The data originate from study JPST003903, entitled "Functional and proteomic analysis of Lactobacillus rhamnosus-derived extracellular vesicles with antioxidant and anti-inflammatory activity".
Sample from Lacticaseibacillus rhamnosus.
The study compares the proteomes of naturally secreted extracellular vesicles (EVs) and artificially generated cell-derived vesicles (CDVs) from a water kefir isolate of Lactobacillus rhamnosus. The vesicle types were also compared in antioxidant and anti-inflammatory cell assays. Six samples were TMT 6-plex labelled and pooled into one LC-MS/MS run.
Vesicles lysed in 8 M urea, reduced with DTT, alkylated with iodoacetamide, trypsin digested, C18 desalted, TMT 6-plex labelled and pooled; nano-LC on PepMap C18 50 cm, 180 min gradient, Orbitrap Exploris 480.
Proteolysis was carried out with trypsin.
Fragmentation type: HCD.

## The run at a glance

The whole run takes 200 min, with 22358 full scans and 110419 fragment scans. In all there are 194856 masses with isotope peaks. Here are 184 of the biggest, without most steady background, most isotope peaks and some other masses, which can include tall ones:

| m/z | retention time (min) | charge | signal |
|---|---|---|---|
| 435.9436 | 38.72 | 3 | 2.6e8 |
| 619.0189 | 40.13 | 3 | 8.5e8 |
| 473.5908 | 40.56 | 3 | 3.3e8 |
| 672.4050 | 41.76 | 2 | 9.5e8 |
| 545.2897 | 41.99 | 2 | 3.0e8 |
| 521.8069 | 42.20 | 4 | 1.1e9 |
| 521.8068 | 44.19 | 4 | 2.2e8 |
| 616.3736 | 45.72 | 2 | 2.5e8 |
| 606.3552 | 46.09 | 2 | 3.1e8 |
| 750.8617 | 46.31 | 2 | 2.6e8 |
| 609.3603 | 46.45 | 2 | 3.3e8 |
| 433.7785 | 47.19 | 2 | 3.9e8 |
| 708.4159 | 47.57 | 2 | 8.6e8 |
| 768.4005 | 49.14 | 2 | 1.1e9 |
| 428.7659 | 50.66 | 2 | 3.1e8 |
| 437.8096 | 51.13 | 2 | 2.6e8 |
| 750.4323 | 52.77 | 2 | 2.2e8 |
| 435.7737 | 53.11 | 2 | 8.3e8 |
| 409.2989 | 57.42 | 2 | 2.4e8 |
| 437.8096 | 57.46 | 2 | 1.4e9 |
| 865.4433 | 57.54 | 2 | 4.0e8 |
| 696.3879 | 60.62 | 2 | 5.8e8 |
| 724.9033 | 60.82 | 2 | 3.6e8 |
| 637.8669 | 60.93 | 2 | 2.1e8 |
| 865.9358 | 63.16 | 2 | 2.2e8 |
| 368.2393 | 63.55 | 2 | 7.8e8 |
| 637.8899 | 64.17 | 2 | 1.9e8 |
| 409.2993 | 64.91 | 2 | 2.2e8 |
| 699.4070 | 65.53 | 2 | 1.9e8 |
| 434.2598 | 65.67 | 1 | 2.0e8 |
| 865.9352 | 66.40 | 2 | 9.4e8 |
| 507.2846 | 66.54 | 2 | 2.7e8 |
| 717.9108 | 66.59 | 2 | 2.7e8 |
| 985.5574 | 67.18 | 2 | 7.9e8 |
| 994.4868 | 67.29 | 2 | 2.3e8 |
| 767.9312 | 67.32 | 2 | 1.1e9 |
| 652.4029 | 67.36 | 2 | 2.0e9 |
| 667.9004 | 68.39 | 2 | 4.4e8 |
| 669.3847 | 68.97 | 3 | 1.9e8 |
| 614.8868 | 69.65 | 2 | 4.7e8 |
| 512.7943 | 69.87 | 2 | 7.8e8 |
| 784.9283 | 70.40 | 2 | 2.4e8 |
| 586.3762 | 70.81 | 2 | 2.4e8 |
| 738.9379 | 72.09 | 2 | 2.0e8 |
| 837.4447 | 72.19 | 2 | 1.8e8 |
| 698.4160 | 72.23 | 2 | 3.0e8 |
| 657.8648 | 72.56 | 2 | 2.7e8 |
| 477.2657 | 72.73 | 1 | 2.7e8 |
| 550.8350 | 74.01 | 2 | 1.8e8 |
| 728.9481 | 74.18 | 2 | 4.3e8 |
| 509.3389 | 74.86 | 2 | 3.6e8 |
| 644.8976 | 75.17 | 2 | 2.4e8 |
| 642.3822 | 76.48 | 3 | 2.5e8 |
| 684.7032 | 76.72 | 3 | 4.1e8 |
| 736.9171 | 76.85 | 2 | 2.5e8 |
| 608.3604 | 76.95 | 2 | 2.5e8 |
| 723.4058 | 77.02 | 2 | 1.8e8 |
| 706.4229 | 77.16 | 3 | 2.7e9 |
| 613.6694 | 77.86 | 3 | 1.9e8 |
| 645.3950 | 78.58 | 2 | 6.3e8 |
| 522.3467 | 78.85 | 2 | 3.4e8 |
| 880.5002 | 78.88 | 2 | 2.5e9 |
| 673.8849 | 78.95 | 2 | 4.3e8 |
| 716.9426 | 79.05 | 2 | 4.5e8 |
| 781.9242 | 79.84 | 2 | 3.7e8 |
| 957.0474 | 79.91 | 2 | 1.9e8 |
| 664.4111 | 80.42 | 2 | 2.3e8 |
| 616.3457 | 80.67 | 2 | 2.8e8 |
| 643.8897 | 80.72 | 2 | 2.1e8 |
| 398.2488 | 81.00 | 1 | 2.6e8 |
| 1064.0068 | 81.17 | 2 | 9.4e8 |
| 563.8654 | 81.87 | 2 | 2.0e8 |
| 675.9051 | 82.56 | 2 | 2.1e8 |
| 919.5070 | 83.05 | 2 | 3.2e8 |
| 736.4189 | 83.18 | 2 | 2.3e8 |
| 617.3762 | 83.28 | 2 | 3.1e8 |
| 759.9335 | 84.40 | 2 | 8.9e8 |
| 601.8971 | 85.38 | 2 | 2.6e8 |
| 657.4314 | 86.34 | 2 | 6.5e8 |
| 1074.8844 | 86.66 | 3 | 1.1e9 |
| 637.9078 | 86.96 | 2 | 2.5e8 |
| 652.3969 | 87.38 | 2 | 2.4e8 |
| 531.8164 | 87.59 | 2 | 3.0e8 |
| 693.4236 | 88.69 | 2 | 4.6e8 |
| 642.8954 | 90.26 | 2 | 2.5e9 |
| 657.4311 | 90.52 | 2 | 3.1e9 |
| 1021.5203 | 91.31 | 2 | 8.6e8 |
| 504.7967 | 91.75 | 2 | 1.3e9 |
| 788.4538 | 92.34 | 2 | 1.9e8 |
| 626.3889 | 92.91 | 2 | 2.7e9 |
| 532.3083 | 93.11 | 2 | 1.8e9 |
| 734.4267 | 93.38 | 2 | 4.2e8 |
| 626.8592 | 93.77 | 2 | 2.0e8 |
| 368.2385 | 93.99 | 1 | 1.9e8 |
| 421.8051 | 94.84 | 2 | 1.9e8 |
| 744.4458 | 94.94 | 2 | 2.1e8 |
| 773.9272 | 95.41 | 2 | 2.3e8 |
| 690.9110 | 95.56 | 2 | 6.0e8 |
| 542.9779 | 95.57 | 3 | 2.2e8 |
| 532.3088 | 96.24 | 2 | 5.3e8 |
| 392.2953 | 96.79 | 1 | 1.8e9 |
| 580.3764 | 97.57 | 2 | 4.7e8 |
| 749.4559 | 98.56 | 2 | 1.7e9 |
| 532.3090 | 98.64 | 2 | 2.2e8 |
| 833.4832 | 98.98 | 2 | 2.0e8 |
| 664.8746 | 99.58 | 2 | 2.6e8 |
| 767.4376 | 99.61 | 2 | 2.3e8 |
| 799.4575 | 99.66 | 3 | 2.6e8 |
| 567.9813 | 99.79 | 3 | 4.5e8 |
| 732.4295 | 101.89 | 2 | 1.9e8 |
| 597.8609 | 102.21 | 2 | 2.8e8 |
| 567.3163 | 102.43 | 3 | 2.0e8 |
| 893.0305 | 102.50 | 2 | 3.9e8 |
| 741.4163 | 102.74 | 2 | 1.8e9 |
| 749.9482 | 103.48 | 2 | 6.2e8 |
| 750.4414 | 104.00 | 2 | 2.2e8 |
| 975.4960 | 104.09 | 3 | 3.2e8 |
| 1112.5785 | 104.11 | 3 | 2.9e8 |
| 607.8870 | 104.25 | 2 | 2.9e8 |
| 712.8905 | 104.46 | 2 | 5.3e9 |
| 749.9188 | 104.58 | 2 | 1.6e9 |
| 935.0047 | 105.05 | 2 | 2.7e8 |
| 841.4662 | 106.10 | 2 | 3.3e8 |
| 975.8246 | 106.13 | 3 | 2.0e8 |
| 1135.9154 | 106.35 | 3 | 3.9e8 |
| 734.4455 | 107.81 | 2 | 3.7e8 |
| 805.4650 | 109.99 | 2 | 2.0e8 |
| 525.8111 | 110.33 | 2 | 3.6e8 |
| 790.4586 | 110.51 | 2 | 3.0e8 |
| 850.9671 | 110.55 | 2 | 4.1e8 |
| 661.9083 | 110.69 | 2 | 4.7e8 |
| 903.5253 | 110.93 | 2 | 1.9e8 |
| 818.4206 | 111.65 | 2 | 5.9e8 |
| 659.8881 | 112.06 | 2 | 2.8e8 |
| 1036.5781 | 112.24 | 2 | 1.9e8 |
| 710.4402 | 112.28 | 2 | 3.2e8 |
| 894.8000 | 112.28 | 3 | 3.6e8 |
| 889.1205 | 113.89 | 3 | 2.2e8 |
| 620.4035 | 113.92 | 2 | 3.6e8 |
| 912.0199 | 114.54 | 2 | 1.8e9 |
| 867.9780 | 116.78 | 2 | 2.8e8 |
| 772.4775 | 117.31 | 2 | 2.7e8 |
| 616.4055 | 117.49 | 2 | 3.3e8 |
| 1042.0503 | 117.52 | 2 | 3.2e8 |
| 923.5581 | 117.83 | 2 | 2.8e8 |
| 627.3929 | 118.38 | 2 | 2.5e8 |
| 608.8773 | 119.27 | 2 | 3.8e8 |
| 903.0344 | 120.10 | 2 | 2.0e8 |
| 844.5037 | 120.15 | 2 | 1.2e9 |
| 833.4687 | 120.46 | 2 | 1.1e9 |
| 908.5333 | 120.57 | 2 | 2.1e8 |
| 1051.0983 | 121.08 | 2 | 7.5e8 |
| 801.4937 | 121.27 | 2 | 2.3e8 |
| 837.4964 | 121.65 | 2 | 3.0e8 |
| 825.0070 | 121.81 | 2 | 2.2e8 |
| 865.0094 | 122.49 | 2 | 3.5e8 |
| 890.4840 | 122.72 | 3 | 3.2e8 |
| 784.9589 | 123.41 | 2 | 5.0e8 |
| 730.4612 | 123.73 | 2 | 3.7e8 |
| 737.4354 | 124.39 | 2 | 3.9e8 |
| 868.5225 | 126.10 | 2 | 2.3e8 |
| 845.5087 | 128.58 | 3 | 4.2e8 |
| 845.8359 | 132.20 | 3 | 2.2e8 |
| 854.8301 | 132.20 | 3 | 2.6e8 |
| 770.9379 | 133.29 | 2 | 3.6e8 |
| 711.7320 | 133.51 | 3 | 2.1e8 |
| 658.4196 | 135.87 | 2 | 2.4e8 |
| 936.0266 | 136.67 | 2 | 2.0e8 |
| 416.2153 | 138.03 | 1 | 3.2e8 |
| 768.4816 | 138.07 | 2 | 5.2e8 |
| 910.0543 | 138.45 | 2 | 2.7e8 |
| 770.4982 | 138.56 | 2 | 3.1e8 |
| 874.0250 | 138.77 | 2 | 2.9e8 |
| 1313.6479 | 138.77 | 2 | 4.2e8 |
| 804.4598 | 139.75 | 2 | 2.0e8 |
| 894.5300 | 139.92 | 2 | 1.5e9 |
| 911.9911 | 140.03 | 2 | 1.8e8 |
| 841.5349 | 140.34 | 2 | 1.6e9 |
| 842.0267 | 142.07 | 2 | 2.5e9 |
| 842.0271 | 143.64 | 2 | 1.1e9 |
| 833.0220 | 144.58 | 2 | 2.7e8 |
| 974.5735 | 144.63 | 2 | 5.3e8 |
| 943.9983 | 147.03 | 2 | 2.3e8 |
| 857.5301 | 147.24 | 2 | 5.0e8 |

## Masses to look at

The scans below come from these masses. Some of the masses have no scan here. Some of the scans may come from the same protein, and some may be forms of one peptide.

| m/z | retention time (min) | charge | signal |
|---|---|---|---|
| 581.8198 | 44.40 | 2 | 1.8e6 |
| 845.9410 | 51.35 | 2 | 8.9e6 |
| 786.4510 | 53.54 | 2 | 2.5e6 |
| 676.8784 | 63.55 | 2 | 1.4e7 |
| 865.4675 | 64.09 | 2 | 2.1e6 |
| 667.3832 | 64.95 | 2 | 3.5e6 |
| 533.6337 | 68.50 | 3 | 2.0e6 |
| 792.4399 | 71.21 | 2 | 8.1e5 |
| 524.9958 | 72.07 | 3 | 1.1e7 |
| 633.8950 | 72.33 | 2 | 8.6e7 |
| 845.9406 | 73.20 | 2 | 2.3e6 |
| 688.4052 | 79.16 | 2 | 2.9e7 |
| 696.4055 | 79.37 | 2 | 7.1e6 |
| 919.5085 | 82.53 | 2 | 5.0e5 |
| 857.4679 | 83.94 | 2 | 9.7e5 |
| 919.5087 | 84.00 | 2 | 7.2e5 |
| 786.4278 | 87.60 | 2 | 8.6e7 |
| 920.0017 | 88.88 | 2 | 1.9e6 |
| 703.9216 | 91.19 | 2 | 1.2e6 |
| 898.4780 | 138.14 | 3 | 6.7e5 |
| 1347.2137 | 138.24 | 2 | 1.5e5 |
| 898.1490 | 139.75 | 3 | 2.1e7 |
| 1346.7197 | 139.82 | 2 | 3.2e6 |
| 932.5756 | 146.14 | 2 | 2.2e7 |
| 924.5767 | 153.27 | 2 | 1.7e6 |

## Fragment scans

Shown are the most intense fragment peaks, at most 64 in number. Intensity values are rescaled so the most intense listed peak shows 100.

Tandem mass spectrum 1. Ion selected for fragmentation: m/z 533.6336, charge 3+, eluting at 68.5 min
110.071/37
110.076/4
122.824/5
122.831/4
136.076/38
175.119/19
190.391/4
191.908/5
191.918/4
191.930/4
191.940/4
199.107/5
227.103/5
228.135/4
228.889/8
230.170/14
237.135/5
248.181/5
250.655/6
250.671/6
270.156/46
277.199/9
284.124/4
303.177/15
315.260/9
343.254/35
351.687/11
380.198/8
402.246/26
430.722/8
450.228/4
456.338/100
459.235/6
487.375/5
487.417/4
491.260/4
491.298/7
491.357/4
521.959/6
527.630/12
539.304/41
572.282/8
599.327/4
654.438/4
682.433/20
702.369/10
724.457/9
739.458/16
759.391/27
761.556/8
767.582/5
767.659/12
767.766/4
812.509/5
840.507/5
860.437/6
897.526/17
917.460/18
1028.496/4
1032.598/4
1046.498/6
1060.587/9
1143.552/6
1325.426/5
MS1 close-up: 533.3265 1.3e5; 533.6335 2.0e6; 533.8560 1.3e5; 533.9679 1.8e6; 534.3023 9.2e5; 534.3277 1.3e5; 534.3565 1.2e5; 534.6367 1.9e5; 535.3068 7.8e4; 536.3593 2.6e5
What each peak is: b2 (456.338); y4++ (270.156); y4 (539.304); imm Y (136.076); imm H (110.071); b1 (343.254); y6 (759.391); y3 (402.246); b4 (682.433); y1 (175.119); y8 (917.460); b7 (897.526); b5 (739.458); y2 (303.177); cleaved tag (230.170); prec-H2O+++ (527.630); y5++ (351.687); y5 (702.369); b8 (1060.587); a1 (315.260); y10++ (572.282); y7++ (430.722); y6++ (380.198); y10 (1143.552); y9 (1046.498); y7 (860.437); y8++ (459.235); b6 (840.507); internal PE-CO (199.107); internal PE (227.103); internal HV (237.135); a6 (812.509); a8 (1032.598); y8-H2O++ (450.228); a4 (654.438); y9-H2O (1028.496); internal VQ (228.135); internal PEG (284.124); b9++ (599.327)
Leading candidate: [+229.1629]-ILPEGTGYHVQR
Confidence: 0.99
From: N-acetyltransferase (CYJ91_00325, A0AAP8J0N1)

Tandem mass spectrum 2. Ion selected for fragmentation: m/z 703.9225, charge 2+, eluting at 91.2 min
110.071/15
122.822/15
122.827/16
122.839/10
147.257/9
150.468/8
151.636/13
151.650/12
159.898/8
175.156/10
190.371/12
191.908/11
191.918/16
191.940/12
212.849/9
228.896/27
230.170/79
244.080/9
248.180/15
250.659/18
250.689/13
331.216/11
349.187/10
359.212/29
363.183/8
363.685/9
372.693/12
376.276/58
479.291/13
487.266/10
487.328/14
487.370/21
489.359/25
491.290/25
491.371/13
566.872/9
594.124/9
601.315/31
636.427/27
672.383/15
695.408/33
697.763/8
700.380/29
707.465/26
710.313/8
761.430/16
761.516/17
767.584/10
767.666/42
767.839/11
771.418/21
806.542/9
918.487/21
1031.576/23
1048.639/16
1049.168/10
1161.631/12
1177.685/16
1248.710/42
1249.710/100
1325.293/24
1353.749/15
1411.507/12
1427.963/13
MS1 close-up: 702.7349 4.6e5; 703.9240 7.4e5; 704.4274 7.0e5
What each peak is: cleaved tag (230.170); y1 (376.276); prec-NH3++ (695.408); b3 (601.315); b1 (359.212); b4 (700.380); y3 (636.427); y4 (707.465); y2 (489.359); b7 (1031.576); b6 (918.487); b5 (771.418); y7 (1048.639); a4 (672.383); a1 (331.216); b2 (487.266)
Leading candidate: [+229.1629]-EQNVAFLK[+229.1629]
Confidence: 0.99
From: N-acetyltransferase (CYJ91_00325, A0AAP8J0N1)

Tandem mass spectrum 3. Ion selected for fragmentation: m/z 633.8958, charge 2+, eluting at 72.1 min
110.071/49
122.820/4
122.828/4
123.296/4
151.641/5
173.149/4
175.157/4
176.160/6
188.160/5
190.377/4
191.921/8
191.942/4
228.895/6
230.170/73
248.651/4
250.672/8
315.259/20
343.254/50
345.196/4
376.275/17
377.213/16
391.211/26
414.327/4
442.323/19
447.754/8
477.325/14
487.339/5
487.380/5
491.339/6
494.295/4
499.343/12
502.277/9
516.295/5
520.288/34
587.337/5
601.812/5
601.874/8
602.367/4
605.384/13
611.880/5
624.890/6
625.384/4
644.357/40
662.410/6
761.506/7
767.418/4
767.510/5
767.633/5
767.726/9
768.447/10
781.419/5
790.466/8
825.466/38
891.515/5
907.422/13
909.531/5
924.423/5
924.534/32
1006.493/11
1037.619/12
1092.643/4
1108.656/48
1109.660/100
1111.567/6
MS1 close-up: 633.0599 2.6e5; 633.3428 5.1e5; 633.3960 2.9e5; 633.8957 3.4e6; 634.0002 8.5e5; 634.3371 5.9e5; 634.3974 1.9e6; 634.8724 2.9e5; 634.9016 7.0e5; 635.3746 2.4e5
What each peak is: cleaved tag (230.170); b1 (343.254); y5 (825.466); y6 (924.534); a1 (315.259); b2 (442.323); y1 (376.275); y2 (477.325); y3 (605.384); b3 (499.343); y4 (768.447); b5 (790.466); b4 (662.410); prec-H2O++ (624.890); b6 (891.515); a2 (414.327); prec-NH3++ (625.384)
Leading candidate: [+229.1629]-LVGYQTK[+229.1629]
Confidence: 0.99
From: Thioredoxin (trxA, A0A0E3CNT7)
Another precursor seems to contribute: [+229.1629]-NATAGHLVGNTDPFTR (3+), giving b3 (516.295); y4 (520.288); b4 (587.337); b5 (644.357); b6 (781.419); y8 (907.422); y9 (1006.493)

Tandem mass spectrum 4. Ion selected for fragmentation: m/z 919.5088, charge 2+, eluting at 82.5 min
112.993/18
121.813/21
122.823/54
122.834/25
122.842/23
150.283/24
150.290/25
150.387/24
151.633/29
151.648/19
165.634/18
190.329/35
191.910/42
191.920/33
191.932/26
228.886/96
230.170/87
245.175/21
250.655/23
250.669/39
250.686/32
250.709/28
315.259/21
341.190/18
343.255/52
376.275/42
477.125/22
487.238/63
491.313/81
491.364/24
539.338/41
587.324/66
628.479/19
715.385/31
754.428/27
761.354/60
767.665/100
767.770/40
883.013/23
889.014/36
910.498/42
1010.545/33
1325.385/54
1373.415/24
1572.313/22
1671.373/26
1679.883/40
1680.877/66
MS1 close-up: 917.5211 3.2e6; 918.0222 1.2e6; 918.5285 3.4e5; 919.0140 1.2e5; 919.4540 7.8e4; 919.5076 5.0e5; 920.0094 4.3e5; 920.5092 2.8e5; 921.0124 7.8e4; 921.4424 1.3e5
What each peak is: cleaved tag (230.170); b3 (587.324); b1 (343.255); prec-H2O++ (910.498); y1 (376.275); y2 (539.338); y7 (1010.545); b4 (715.385); y4 (754.428); a1 (315.259)
Leading candidate: [+229.1629]-IEDQLGAQSQYK[+229.1629]
Confidence: 0.95
From: Enolase (eno, A0A171JAF8)

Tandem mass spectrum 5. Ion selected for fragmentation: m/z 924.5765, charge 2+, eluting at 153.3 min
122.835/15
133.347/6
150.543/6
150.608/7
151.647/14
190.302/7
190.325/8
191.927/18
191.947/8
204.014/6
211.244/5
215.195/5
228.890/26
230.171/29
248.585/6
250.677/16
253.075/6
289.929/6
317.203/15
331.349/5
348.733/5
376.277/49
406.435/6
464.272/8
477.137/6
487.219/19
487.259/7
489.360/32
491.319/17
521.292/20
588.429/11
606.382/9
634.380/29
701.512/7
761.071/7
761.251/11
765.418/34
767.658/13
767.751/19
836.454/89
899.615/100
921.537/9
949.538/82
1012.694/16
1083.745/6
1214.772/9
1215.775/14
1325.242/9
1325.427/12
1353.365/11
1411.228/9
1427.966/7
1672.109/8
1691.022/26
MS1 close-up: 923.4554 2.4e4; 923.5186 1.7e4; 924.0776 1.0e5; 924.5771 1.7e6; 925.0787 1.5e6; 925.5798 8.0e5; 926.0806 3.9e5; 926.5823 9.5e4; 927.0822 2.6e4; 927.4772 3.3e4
What each peak is: y6 (899.615); b6 (836.454); b7 (949.538); y1 (376.277); b5 (765.418); y2 (489.360); b4 (634.380); cleaved tag (230.171); b3 (521.292); y7 (1012.694); b1 (317.203); y3 (588.429); a4 (606.382); y9 (1214.772); b2 (464.272); y4 (701.512); y8 (1083.745)
Leading candidate: [+229.1629]-SFGIMAIPTLVIK[+229.1629]
Confidence: 0.99
From: Thioredoxin (trxA, A0A0E3CNT7)

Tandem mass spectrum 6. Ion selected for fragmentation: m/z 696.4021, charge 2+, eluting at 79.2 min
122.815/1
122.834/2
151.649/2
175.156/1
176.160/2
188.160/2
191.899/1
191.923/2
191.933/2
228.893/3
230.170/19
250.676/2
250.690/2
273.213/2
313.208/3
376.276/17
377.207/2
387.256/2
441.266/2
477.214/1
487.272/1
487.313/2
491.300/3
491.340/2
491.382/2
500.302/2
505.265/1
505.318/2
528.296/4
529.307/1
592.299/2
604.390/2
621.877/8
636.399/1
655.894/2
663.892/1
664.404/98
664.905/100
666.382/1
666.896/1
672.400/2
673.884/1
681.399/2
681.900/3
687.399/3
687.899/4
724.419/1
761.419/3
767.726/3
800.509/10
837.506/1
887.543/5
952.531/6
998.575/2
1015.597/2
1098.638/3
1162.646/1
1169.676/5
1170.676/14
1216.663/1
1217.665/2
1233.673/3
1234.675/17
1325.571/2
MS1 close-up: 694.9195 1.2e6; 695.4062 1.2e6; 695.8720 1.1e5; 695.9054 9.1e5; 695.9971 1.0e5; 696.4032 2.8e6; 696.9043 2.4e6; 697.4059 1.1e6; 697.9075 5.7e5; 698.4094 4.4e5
What each peak is: prec-CH4SO++ isotope (664.905); prec-CH4SO++ (664.404); cleaved tag (230.170); y1 (376.276); y5 (800.509); b7-CH4SO (952.531); y6 (887.543); prec-NH3++ (687.899); b3-CH4SO (528.296); y2 (491.300); prec-H2O++ (687.399); b2-CH4SO (441.266); y3 (604.390); b1 (377.207); y7-NH3 (998.575); y7 (1015.597); b3 (592.299); b5-CH4SO (724.419); b6-CH4SO (837.506); b2 (505.265)
Leading candidate: [+229.1629]-M[+15.9949]QSPVIDK[+229.1629]
Confidence: 0.90
From: Thioredoxin (trxA, A0A0E3CNT7)

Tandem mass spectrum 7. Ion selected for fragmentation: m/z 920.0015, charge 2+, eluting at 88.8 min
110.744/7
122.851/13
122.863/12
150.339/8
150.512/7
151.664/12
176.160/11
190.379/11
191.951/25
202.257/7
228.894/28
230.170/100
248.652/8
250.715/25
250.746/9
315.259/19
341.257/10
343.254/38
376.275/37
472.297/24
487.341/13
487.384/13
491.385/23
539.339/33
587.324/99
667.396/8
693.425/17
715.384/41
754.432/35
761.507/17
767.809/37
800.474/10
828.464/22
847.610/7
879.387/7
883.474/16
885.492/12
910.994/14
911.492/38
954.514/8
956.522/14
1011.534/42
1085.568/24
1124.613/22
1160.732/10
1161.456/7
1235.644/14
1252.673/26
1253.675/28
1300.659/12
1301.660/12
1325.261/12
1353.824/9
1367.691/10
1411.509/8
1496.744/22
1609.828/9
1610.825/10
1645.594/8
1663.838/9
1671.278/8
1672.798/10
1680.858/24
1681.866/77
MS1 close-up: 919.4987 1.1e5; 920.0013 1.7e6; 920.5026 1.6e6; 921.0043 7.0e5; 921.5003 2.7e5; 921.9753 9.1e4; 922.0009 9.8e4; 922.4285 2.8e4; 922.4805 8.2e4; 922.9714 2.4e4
Compared with scan 4, this peptide measures about 0.99 Da heavier. The peaks in common include scan 4's b1, b3, b4, y1, y2 and y4. Shifted by that mass: scan 4's y7 to 1011.534.
What each peak is: cleaved tag (230.170); b3 (587.324); y7 (1011.534); b4 (715.384); b1 (343.254); prec-NH3++ (911.492); y1 (376.275); y4 (754.432); y2 (539.339); y9 isotope (1253.675); y9 (1252.673); b8 (1085.568); b2 (472.297); y8 (1124.613); b5 (828.464); y11 (1496.744); a1 (315.259); y5 (883.474); b7 (956.522); prec-H2O++ (910.994); y9-NH3 (1235.644); b6 (885.492); b10 isotope (1301.660); b10 (1300.659); y10 (1367.691); a5 (800.474); y6 (954.514); y3 (667.396)
Leading candidate: [+229.1629]-IEDQLGAQ[+0.9840]SQYK[+229.1629]
Confidence: 0.99
From: Enolase (eno, A0A171JAF8)

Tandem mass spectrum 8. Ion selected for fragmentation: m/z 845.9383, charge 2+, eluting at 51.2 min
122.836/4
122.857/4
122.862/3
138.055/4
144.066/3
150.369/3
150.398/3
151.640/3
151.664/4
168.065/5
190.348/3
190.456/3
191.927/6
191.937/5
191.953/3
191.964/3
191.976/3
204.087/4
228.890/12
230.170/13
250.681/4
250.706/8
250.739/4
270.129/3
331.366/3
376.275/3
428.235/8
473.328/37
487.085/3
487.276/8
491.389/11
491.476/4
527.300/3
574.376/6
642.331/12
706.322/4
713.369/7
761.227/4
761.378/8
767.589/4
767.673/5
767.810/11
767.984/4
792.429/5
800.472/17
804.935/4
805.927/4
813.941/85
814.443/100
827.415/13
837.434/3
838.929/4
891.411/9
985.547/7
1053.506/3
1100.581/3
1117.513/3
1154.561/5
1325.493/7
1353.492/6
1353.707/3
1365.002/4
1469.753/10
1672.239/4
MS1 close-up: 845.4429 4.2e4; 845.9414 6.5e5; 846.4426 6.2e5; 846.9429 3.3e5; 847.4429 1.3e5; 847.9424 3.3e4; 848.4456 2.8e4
What each peak is: prec-CH4SO++ isotope (814.443); prec-CH4SO++ (813.941); y2 (473.328); y5 (800.472); cleaved tag (230.170); b4-CH4SO (642.331); b6 (891.411); b2-CH4SO (428.235); y7 (985.547); b5-CH4SO (713.369); y3 (574.376); b4 (706.322); y8 (1100.581); b3-CH4SO (527.300); b8 (1117.513); y1 (376.275); b8-CH4SO (1053.506); prec-NH3++ (837.434)
Leading candidate: [+229.1629]-M[+15.9949]DVDANPETPK[+229.1629]
Confidence: 0.99
From: Thioredoxin (trxA, A0A0E3CNT7)

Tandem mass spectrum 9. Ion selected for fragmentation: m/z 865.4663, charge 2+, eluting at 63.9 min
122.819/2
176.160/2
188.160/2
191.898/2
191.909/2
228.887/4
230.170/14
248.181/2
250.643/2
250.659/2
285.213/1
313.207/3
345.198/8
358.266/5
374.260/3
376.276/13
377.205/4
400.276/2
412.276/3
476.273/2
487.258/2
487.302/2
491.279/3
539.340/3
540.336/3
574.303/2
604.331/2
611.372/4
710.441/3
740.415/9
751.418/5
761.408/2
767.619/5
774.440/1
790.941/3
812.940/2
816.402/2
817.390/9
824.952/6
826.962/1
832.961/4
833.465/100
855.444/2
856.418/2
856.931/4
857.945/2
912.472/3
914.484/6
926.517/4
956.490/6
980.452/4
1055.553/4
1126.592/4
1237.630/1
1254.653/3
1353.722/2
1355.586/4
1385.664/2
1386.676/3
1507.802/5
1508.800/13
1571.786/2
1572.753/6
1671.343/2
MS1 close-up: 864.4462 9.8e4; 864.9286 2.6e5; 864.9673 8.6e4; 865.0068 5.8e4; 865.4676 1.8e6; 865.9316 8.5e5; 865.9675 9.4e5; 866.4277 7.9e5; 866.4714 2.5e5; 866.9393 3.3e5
What each peak is: prec-CH4SO++ (833.465); cleaved tag (230.170); y1 (376.276); y4 (740.415); y6 (956.490); y1-H2O (358.266); b7-CH4SO (926.517); b4-CH4SO (611.372); b1 (377.205); y7 (1055.553); y8 (1126.592); b3-CH4SO (540.336); b5-CH4SO (710.441); y9 (1254.653); y2 (539.340); b2-CH4SO (412.276); y10 (1353.722); b2 (476.273); y5 (855.444); b3 (604.331); b5 (774.440); y9-NH3 (1237.630)
Leading candidate: [+229.1629]-M[+15.9949]VQAVTDSNYK[+229.1629]
Confidence: 0.99
From: Thioredoxin (trxA, A0A0E3CNT7)

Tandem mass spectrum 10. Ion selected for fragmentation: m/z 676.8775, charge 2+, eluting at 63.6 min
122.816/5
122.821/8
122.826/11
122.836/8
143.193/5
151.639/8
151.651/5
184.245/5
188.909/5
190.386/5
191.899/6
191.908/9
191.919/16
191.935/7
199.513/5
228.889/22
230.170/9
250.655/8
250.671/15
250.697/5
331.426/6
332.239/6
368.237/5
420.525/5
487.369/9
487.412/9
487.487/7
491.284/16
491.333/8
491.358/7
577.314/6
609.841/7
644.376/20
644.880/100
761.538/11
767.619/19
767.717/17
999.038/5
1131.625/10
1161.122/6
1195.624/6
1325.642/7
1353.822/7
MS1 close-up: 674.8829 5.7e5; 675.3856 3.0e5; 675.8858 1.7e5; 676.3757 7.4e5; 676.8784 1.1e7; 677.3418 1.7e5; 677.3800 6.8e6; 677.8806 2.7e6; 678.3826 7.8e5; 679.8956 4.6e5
What each peak is: none
Leading candidate: no confident match

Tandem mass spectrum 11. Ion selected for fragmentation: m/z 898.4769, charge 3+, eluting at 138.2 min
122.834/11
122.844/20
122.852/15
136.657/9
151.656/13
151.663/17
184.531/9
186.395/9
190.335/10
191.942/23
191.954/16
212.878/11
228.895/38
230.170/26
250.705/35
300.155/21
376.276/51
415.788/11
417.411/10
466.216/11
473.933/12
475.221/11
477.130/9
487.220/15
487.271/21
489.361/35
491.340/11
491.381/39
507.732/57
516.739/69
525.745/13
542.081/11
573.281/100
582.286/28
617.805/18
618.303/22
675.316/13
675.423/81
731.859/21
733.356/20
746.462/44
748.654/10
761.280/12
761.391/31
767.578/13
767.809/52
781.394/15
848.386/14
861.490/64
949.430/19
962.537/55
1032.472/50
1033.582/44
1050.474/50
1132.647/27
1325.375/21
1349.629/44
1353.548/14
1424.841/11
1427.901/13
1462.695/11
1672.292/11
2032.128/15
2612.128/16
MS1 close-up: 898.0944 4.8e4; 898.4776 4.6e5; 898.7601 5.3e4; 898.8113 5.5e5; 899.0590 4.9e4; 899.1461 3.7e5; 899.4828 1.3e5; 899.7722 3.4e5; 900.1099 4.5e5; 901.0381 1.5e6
What each peak is: y4 (675.423); y6 (861.490); y7 (962.537); y1 (376.276); b8-H2O (1032.472); b8 (1050.474); y8 (1033.582); y5 (746.462); b11 (1349.629); y2 (489.361); y9 (1132.647); cleaved tag (230.170); internal IAD (300.155); b5 (733.356); b7 (949.430); b6 (848.386); b12 (1462.695)
Leading candidate: [+229.1629]-SGETEDTTIADLVVATN[+0.9840]AGEIK[+229.1629]
Confidence: 0.99
From: Enolase (eno, A0A171JAF8)

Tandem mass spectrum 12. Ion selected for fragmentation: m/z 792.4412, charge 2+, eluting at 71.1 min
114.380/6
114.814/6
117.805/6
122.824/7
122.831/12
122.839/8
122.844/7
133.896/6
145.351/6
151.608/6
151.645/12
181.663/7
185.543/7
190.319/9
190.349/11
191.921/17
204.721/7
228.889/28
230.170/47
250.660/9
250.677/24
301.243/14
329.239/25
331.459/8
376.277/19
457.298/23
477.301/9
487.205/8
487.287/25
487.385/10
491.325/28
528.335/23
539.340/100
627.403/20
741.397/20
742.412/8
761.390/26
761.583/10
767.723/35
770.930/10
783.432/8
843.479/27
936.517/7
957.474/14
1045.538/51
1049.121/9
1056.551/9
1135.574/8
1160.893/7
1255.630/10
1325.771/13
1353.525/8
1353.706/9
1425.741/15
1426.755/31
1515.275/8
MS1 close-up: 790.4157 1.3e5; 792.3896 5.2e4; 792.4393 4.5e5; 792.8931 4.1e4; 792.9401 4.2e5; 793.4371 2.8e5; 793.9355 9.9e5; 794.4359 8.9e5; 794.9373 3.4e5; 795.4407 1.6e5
What each peak is: y2 (539.340); b8 (1045.538); cleaved tag (230.170); b6 (843.479); b1 (329.239); b3 (528.335); b2 (457.298); b4 (627.403); y4 (741.397); y1 (376.277); y6 (957.474); a1 (301.243); y9 (1255.630); y7 (1056.551); prec-H2O++ (783.432)
Leading candidate: [+229.1629]-VQAVTDSN[+0.9840]YK[+229.1629]
Confidence: 0.99
From: Thioredoxin (trxA, A0A0E3CNT7)

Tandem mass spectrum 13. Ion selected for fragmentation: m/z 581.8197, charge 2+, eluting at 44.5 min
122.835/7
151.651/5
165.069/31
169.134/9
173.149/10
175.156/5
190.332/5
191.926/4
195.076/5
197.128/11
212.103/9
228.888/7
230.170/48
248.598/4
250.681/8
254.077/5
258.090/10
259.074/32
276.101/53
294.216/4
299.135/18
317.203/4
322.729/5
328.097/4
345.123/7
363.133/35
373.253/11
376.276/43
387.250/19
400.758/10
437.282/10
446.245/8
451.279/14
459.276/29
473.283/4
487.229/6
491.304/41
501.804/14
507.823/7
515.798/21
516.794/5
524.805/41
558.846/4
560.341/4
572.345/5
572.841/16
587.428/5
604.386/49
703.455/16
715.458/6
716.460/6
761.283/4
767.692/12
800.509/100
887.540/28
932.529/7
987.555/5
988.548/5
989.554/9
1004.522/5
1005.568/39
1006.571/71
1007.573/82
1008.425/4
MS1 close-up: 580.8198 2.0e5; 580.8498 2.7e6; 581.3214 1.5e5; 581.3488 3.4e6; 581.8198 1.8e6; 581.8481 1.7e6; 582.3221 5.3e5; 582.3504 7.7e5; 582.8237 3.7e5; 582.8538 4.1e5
Against scan 6, the neutral mass is about 229.16 Da lighter. Shared peaks include that scan's y1, y2, y3, y5 and y6. Moved by the same mass: scan 6's b2 to 276.101, b3 to 363.133.
What each peak is: y5 (800.509); b2 (276.101); y3 (604.386); cleaved tag (230.170); y1 (376.276); y2 (491.304); b3 (363.133); b2-NH3 (259.074); y6 (887.540); b3-CH4SO (299.135); y4 (703.455); b2-H2O (258.090); y5++ (400.758); b2-CH4SO (212.103); b3-H2O (345.123)
Leading candidate: M[+15.9949]QSPVIDK[+229.1629]
Confidence: 0.99
From: Thioredoxin (trxA, A0A0E3CNT7)

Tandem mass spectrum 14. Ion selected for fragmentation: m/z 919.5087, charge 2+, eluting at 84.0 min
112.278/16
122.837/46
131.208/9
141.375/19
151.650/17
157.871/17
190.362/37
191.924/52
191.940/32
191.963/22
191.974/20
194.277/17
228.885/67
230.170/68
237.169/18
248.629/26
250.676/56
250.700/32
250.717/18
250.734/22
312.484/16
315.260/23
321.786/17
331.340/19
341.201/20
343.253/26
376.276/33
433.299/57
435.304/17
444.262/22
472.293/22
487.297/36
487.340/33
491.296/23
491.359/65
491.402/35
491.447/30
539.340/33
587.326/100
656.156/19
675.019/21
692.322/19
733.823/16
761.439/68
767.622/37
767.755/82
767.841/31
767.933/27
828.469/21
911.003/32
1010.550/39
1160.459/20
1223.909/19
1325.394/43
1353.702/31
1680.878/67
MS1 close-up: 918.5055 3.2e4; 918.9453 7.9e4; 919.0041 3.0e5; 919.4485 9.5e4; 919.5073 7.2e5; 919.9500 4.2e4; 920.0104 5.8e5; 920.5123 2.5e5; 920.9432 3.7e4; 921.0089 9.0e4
Same precursor as scan 4. Recurring here: scan 4's b1, b3, y1, y2 and y7.
What each peak is: b3 (587.326); cleaved tag (230.170); y7 (1010.550); y2 (539.340); y1 (376.276); prec-NH3++ (911.003); b1 (343.253); a1 (315.260); b2 (472.293); b5 (828.469)
Leading candidate: [+229.1629]-IEDQLGAQSQYK[+229.1629]
Confidence: 0.80
Not ruled out: another sequence or form (prob. 0.20)
From: Enolase (eno, A0A171JAF8), if the peptide is right

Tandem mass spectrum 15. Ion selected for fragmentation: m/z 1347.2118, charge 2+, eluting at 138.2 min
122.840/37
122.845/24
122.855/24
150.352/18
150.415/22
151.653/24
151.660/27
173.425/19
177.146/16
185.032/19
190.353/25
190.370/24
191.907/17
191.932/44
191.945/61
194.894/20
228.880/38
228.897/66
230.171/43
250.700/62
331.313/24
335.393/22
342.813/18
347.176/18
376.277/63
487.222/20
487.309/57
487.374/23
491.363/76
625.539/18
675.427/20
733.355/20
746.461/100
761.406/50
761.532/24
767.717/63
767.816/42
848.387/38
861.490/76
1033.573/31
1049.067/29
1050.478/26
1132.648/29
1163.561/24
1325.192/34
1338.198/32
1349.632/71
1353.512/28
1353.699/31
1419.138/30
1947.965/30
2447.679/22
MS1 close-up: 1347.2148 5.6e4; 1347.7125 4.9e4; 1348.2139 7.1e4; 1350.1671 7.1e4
The same neutral mass as scan 11, in a different charge state and at about the same time. Shared peaks include that scan's b8, b11, y1, y4, y5, y6, y8 and y9.
What each peak is: y5 (746.461); y6 (861.490); b11 (1349.632); y1 (376.277); cleaved tag (230.171); b6 (848.387); prec-H2O++ (1338.198); y8 (1033.573); b17 (1947.965); y9 (1132.648); b8 (1050.478); b9 (1163.561); b5 (733.355); y4 (675.427)
Leading candidate: [+229.1629]-SGETEDTTIADLVVATN[+0.9840]AGEIK[+229.1629]
Confidence: 0.99
From: Enolase (eno, A0A171JAF8)

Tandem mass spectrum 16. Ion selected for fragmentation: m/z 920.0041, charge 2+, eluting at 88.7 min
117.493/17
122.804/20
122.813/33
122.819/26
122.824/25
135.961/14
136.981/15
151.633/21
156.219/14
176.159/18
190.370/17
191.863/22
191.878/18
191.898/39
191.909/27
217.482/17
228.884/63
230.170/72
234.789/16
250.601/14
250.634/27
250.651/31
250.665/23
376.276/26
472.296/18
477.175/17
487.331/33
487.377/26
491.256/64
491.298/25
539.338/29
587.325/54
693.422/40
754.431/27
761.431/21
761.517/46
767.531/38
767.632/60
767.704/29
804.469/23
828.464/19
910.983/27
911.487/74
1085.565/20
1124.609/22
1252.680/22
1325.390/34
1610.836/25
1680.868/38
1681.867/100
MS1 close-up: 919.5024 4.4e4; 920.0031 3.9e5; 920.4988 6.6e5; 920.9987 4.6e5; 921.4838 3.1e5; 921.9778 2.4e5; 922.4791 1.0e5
The same precursor as scan 7 and at about the same time. Recurring here: that scan's b3, b5, b8, y1, y2, y4, y8 and y9.
What each peak is: prec-NH3++ (911.487); cleaved tag (230.170); b3 (587.325); y2 (539.338); prec-H2O++ (910.983); y4 (754.431); y1 (376.276); y9 (1252.680); y8 (1124.609); b8 (1085.565); b5 (828.464); b2 (472.296)
Leading candidate: [+229.1629]-IEDQLGAQ[+0.9840]SQYK[+229.1629]
Confidence: 0.98
From: Enolase (eno, A0A171JAF8)

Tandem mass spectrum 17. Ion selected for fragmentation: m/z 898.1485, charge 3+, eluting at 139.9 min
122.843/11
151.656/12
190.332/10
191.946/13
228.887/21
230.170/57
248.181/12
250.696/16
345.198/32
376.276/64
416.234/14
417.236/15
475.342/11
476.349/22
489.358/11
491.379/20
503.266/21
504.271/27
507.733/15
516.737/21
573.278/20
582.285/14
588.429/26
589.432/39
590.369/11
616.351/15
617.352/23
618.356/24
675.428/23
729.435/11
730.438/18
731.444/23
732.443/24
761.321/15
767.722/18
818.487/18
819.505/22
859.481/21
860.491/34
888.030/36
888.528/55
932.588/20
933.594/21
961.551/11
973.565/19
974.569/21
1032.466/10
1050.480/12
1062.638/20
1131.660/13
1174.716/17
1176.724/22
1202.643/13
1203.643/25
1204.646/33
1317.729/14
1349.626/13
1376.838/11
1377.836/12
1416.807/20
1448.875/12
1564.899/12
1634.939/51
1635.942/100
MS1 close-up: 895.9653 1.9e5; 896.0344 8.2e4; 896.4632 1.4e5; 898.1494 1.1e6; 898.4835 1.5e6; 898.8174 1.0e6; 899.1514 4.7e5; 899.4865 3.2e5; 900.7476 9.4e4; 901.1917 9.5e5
Relative to scan 11, the neutral mass is about 0.99 Da lighter. The peaks in common include that scan's b8, b11, y1, y2 and y4. Moved by the same mass: scan 11's y7 to 961.551, y9 to 1131.660.
What each peak is: y1 (376.276); cleaved tag (230.170); y4 (675.428); b3 (503.266); b11 (1349.626); y9 (1131.660); b8 (1050.480); y2 (489.358); y7 (961.551); y5-NH3 (729.435); b8-H2O (1032.466)
Leading candidate: [+229.1629]-SGETEDTTIADLVVATNAGEIK[+229.1629]
Confidence: 0.90
From: Enolase (eno, A0A171JAF8)

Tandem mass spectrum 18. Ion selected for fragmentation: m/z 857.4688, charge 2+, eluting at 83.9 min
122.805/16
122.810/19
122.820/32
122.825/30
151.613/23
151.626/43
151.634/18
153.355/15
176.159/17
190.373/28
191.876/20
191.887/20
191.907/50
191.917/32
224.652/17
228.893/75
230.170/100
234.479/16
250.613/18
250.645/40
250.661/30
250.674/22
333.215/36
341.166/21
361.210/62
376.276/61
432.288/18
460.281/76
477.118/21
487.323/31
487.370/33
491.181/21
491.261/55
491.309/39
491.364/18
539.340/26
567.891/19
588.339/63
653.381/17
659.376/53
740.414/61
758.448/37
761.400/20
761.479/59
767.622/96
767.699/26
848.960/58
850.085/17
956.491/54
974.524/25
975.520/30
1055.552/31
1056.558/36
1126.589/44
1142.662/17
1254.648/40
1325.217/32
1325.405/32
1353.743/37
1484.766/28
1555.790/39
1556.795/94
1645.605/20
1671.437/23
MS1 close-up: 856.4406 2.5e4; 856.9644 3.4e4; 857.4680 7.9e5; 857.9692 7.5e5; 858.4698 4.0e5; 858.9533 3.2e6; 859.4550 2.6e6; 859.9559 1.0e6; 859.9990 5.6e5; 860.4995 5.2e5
Compared with scan 9, the neutral mass is about 16.00 Da lighter. Recurring here: scan 9's y1, y2, y4, y6, y7, y8, y9 and y10. Moved by the same mass: scan 9's b1 to 361.210, b2 to 460.281, b3 to 588.339, b5 to 758.448.
What each peak is: cleaved tag (230.170); b2 (460.281); b3 (588.339); b1 (361.210); y4 (740.414); y1 (376.276); prec-NH3++ (848.960); y6 (956.491); b4 (659.376); y8 (1126.589); y9 (1254.648); b5 (758.448); y10 (1353.743); y7 isotope (1056.558); a1 (333.215); y7 (1055.552); b7 isotope (975.520); y2 (539.340); b7 (974.524); a2 (432.288); y3 (653.381)
Leading candidate: [+229.1629]-MVQAVTDSNYK[+229.1629]
Confidence: 0.99
From: Thioredoxin (trxA, A0A0E3CNT7)

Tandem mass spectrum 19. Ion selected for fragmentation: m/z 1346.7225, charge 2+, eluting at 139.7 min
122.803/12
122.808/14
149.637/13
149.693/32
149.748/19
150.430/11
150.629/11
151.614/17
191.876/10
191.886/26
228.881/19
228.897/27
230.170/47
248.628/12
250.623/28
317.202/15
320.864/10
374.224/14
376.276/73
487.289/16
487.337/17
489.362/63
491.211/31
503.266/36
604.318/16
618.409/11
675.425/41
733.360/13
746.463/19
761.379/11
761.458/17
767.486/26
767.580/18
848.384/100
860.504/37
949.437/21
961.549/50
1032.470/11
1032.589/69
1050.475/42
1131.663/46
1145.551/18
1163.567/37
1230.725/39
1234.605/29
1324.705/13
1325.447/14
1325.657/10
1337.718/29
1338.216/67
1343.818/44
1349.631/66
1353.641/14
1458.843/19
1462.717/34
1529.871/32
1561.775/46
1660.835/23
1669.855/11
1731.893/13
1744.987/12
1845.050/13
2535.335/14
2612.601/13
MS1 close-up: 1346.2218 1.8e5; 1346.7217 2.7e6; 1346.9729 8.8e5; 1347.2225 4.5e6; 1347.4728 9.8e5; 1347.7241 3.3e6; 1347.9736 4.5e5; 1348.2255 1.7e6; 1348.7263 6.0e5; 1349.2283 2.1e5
Same neutral mass as scan 17, at another charge and at about the same time. Recurring here: scan 17's b3, b8, b11, y1, y2, y4, y7 and y9.
What each peak is: b6 (848.384); y1 (376.276); y8 (1032.589); prec-NH3++ (1338.216); b11 (1349.631); y2 (489.362); y7 (961.549); cleaved tag (230.170); b13 (1561.775); y9 (1131.663); y11 (1343.818); b8 (1050.475); y4 (675.425); y10 (1230.725); b9 (1163.567); y6 (860.504); b3 (503.266); b12 (1462.717); y13 (1529.871); prec-H2O++ (1337.718); b10 (1234.605); b14 (1660.835); b7 (949.437); y12 (1458.843); y5 (746.463); b9-H2O (1145.551); b4 (604.318); b1 (317.202); b2 (374.224); y16 (1845.050); b5 (733.360); b15 (1731.893); y3 (618.409); b8-H2O (1032.470)
Leading candidate: [+229.1629]-SGETEDTTIADLVVATNAGEIK[+229.1629]
Confidence: 0.99
From: Enolase (eno, A0A171JAF8)

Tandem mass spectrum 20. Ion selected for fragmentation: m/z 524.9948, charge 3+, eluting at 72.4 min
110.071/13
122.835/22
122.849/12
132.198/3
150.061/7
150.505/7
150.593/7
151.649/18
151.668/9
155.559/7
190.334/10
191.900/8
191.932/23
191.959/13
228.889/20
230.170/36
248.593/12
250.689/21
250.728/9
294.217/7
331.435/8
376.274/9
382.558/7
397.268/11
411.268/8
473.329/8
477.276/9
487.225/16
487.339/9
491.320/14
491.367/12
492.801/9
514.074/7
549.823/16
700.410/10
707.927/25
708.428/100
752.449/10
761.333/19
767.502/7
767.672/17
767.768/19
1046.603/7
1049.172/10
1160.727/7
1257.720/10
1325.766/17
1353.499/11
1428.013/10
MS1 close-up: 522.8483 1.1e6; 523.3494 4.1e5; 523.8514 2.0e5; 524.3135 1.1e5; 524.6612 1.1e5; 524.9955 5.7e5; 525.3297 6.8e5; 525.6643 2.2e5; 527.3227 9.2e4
What each peak is: cleaved tag (230.170); b5++ (549.823); y4 (752.449); y1 (376.274); b4++ (492.801); b3++ (411.268); b1++ (294.217)
Leading candidate: [+229.1629]-K[+229.1629]SFYNVK[+229.1629]
Confidence: 0.80
Not ruled out: another sequence or form (prob. 0.20)
From: Enolase (eno, A0A171JAF8), if the peptide is right

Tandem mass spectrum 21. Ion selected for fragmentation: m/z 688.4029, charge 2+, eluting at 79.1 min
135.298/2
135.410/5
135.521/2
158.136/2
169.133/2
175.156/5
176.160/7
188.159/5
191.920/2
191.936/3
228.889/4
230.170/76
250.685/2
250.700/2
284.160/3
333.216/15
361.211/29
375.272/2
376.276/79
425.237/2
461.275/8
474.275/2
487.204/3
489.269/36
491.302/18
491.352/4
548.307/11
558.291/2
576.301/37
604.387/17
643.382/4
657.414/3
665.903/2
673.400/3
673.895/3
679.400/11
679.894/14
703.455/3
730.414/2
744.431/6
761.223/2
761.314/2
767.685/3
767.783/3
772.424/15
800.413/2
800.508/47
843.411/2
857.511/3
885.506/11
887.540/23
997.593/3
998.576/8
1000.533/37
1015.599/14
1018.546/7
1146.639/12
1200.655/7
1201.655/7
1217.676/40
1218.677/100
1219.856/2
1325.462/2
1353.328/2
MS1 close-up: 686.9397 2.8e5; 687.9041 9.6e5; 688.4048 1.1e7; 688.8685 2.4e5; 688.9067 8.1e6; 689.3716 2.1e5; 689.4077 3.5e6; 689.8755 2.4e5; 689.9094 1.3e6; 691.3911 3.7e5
Against scan 6, this peptide measures about 16.00 Da lighter. The peaks in common include that scan's y1, y2, y3, y5, y6 and y7. Shifted by that mass: scan 6's b1 to 361.211, b2 to 489.269, b3 to 576.301.
What each peak is: y1 (376.276); cleaved tag (230.170); y5 (800.508); b3 (576.301); b7 (1000.533); b2 (489.269); b1 (361.211); y6 (887.540); y2 (491.302); y3 (604.387); a1 (333.216); b5 (772.424); prec-NH3++ (679.894); y7 (1015.599); prec-H2O++ (679.400); a3 (548.307); b6 (885.506); a2 (461.275); y7-NH3 (998.576); a5 (744.431); a6 (857.511); y4 (703.455); internal SPV (284.160); y7-H2O (997.593); b3-H2O (558.291); internal PVID (425.237); y2-NH3 (474.275)
Leading candidate: [+229.1629]-MQSPVIDK[+229.1629]
Confidence: 0.99
From: Thioredoxin (trxA, A0A0E3CNT7)

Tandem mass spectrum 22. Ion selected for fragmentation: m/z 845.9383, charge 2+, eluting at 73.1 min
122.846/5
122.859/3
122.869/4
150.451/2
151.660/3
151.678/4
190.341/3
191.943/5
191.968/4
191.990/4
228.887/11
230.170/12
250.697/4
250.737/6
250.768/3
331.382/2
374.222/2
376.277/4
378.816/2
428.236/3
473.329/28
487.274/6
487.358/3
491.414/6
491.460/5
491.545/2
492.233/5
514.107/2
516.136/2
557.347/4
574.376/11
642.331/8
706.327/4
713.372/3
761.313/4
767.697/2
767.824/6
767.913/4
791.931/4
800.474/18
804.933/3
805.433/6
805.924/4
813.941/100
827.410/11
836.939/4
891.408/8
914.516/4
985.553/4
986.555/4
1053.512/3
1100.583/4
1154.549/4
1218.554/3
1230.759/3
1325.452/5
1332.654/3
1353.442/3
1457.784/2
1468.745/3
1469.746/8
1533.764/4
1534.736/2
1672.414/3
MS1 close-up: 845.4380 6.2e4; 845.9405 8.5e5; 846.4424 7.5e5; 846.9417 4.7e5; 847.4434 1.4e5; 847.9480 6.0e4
Same precursor as scan 8, but 22 min later. The peaks in common include scan 8's b4, b6, y1, y2, y3, y5, y7 and y8.
What each peak is: prec-CH4SO++ (813.941); y2 (473.329); y5 (800.474); cleaved tag (230.170); y3 (574.376); b6-CH4SO (827.410); b4-CH4SO (642.331); b6 (891.408); b2 (492.233); y7 isotope (986.555); y7 (985.553); y8 (1100.583); prec-H2O++ (836.939); b9-CH4SO (1154.549); y1 (376.277); b4 (706.327); y6 (914.516); y3-NH3 (557.347); b2-CH4SO (428.236); b8-CH4SO (1053.512); b9 (1218.554); b5-CH4SO (713.372)
Leading candidate: [+229.1629]-M[+15.9949]DVDANPETPK[+229.1629]
Confidence: 0.99
From: Thioredoxin (trxA, A0A0E3CNT7)

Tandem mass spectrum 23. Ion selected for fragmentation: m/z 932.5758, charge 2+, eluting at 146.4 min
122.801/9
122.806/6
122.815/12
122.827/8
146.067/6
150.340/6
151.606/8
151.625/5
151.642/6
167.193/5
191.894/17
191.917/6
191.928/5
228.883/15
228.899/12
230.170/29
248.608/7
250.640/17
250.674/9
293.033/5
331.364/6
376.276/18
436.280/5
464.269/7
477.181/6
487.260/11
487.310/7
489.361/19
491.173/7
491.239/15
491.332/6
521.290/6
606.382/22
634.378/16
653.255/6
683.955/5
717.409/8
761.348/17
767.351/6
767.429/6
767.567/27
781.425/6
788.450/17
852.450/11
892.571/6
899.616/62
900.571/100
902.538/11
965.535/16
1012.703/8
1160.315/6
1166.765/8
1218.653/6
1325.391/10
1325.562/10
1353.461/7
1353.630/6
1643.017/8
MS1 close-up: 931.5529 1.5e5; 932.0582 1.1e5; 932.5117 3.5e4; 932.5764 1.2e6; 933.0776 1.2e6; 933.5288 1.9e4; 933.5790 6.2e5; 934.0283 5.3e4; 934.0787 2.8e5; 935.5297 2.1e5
Relative to scan 5, the neutral mass is about 16.00 Da heavier. The peaks in common include that scan's b2, b3, b4, y1, y2, y6 and y7. Moved by the same mass: scan 5's b6 to 852.450, b7 to 965.535.
What each peak is: prec-CH4SO++ (900.571); y6 (899.616); cleaved tag (230.170); a4 (606.382); y2 (489.361); y1 (376.276); b6-CH4SO (788.450); b7 (965.535); b4 (634.378); b6 (852.450); y7 (1012.703); b2 (464.269); b3 (521.290); a2 (436.280)
Leading candidate: [+229.1629]-SFGIM[+15.9949]AIPTLVIK[+229.1629]
Confidence: 0.99
From: Thioredoxin (trxA, A0A0E3CNT7)

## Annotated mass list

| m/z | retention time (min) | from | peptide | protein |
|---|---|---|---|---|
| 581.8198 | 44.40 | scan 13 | M[+15.9949]QSPVIDK[+229.1629] | trxA |
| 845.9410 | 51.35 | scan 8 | [+229.1629]-M[+15.9949]DVDANPETPK[+229.1629] | trxA |
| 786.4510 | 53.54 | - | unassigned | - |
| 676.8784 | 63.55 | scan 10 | unassigned | - |
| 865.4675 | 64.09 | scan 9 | [+229.1629]-M[+15.9949]VQAVTDSNYK[+229.1629] | trxA |
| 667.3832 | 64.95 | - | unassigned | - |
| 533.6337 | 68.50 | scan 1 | [+229.1629]-ILPEGTGYHVQR | N-acetyltransferase (A0AAP8J0N1) |
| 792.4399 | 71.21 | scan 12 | [+229.1629]-VQAVTDSN[+0.9840]YK[+229.1629] | trxA |
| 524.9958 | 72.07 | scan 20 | [+229.1629]-K[+229.1629]SFYNVK[+229.1629] (uncertain) | eno, if the peptide is right |
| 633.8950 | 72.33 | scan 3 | [+229.1629]-LVGYQTK[+229.1629] | trxA |
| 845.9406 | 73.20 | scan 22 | [+229.1629]-M[+15.9949]DVDANPETPK[+229.1629] | trxA |
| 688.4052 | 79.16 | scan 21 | [+229.1629]-MQSPVIDK[+229.1629] | trxA |
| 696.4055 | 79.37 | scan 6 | [+229.1629]-M[+15.9949]QSPVIDK[+229.1629] | trxA |
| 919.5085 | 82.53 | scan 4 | [+229.1629]-IEDQLGAQSQYK[+229.1629] | eno |
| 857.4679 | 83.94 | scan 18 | [+229.1629]-MVQAVTDSNYK[+229.1629] | trxA |
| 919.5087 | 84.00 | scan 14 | [+229.1629]-IEDQLGAQSQYK[+229.1629] (uncertain) | eno, if the peptide is right |
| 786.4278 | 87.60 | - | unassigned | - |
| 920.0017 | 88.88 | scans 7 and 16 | [+229.1629]-IEDQLGAQ[+0.9840]SQYK[+229.1629] | eno |
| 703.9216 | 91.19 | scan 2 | [+229.1629]-EQNVAFLK[+229.1629] | N-acetyltransferase (A0AAP8J0N1) |
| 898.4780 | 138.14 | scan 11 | [+229.1629]-SGETEDTTIADLVVATN[+0.9840]AGEIK[+229.1629] | eno |
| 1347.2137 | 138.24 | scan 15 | [+229.1629]-SGETEDTTIADLVVATN[+0.9840]AGEIK[+229.1629] | eno |
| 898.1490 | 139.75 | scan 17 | [+229.1629]-SGETEDTTIADLVVATNAGEIK[+229.1629] | eno |
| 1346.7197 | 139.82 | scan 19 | [+229.1629]-SGETEDTTIADLVVATNAGEIK[+229.1629] | eno |
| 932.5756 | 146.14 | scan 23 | [+229.1629]-SFGIM[+15.9949]AIPTLVIK[+229.1629] | trxA |
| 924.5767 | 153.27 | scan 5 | [+229.1629]-SFGIMAIPTLVIK[+229.1629] | trxA |

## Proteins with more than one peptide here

- Scans 1 and 2: 2 peptides of N-acetyltransferase (CYJ91_00325, A0AAP8J0N1). These scans cover residues 61-72 and 98-105 of its 144 residues.
- Scans 3, 5, 6, 8, 9, 12, 13, 18, 21, 22 and 23: 6 peptides of Thioredoxin (trxA, A0A0E3CNT7). These scans cover residues 1-11, 33-40, 53-76 and 85-91 of its 103 residues.
- Scans 4, 7, 11, 15, 16, 17 and 19: 2 peptides of Enolase (eno, A0A171JAF8). These scans cover residues 371-392 and 411-422 of its 434 residues. Scans 14 and 20 may belong here too.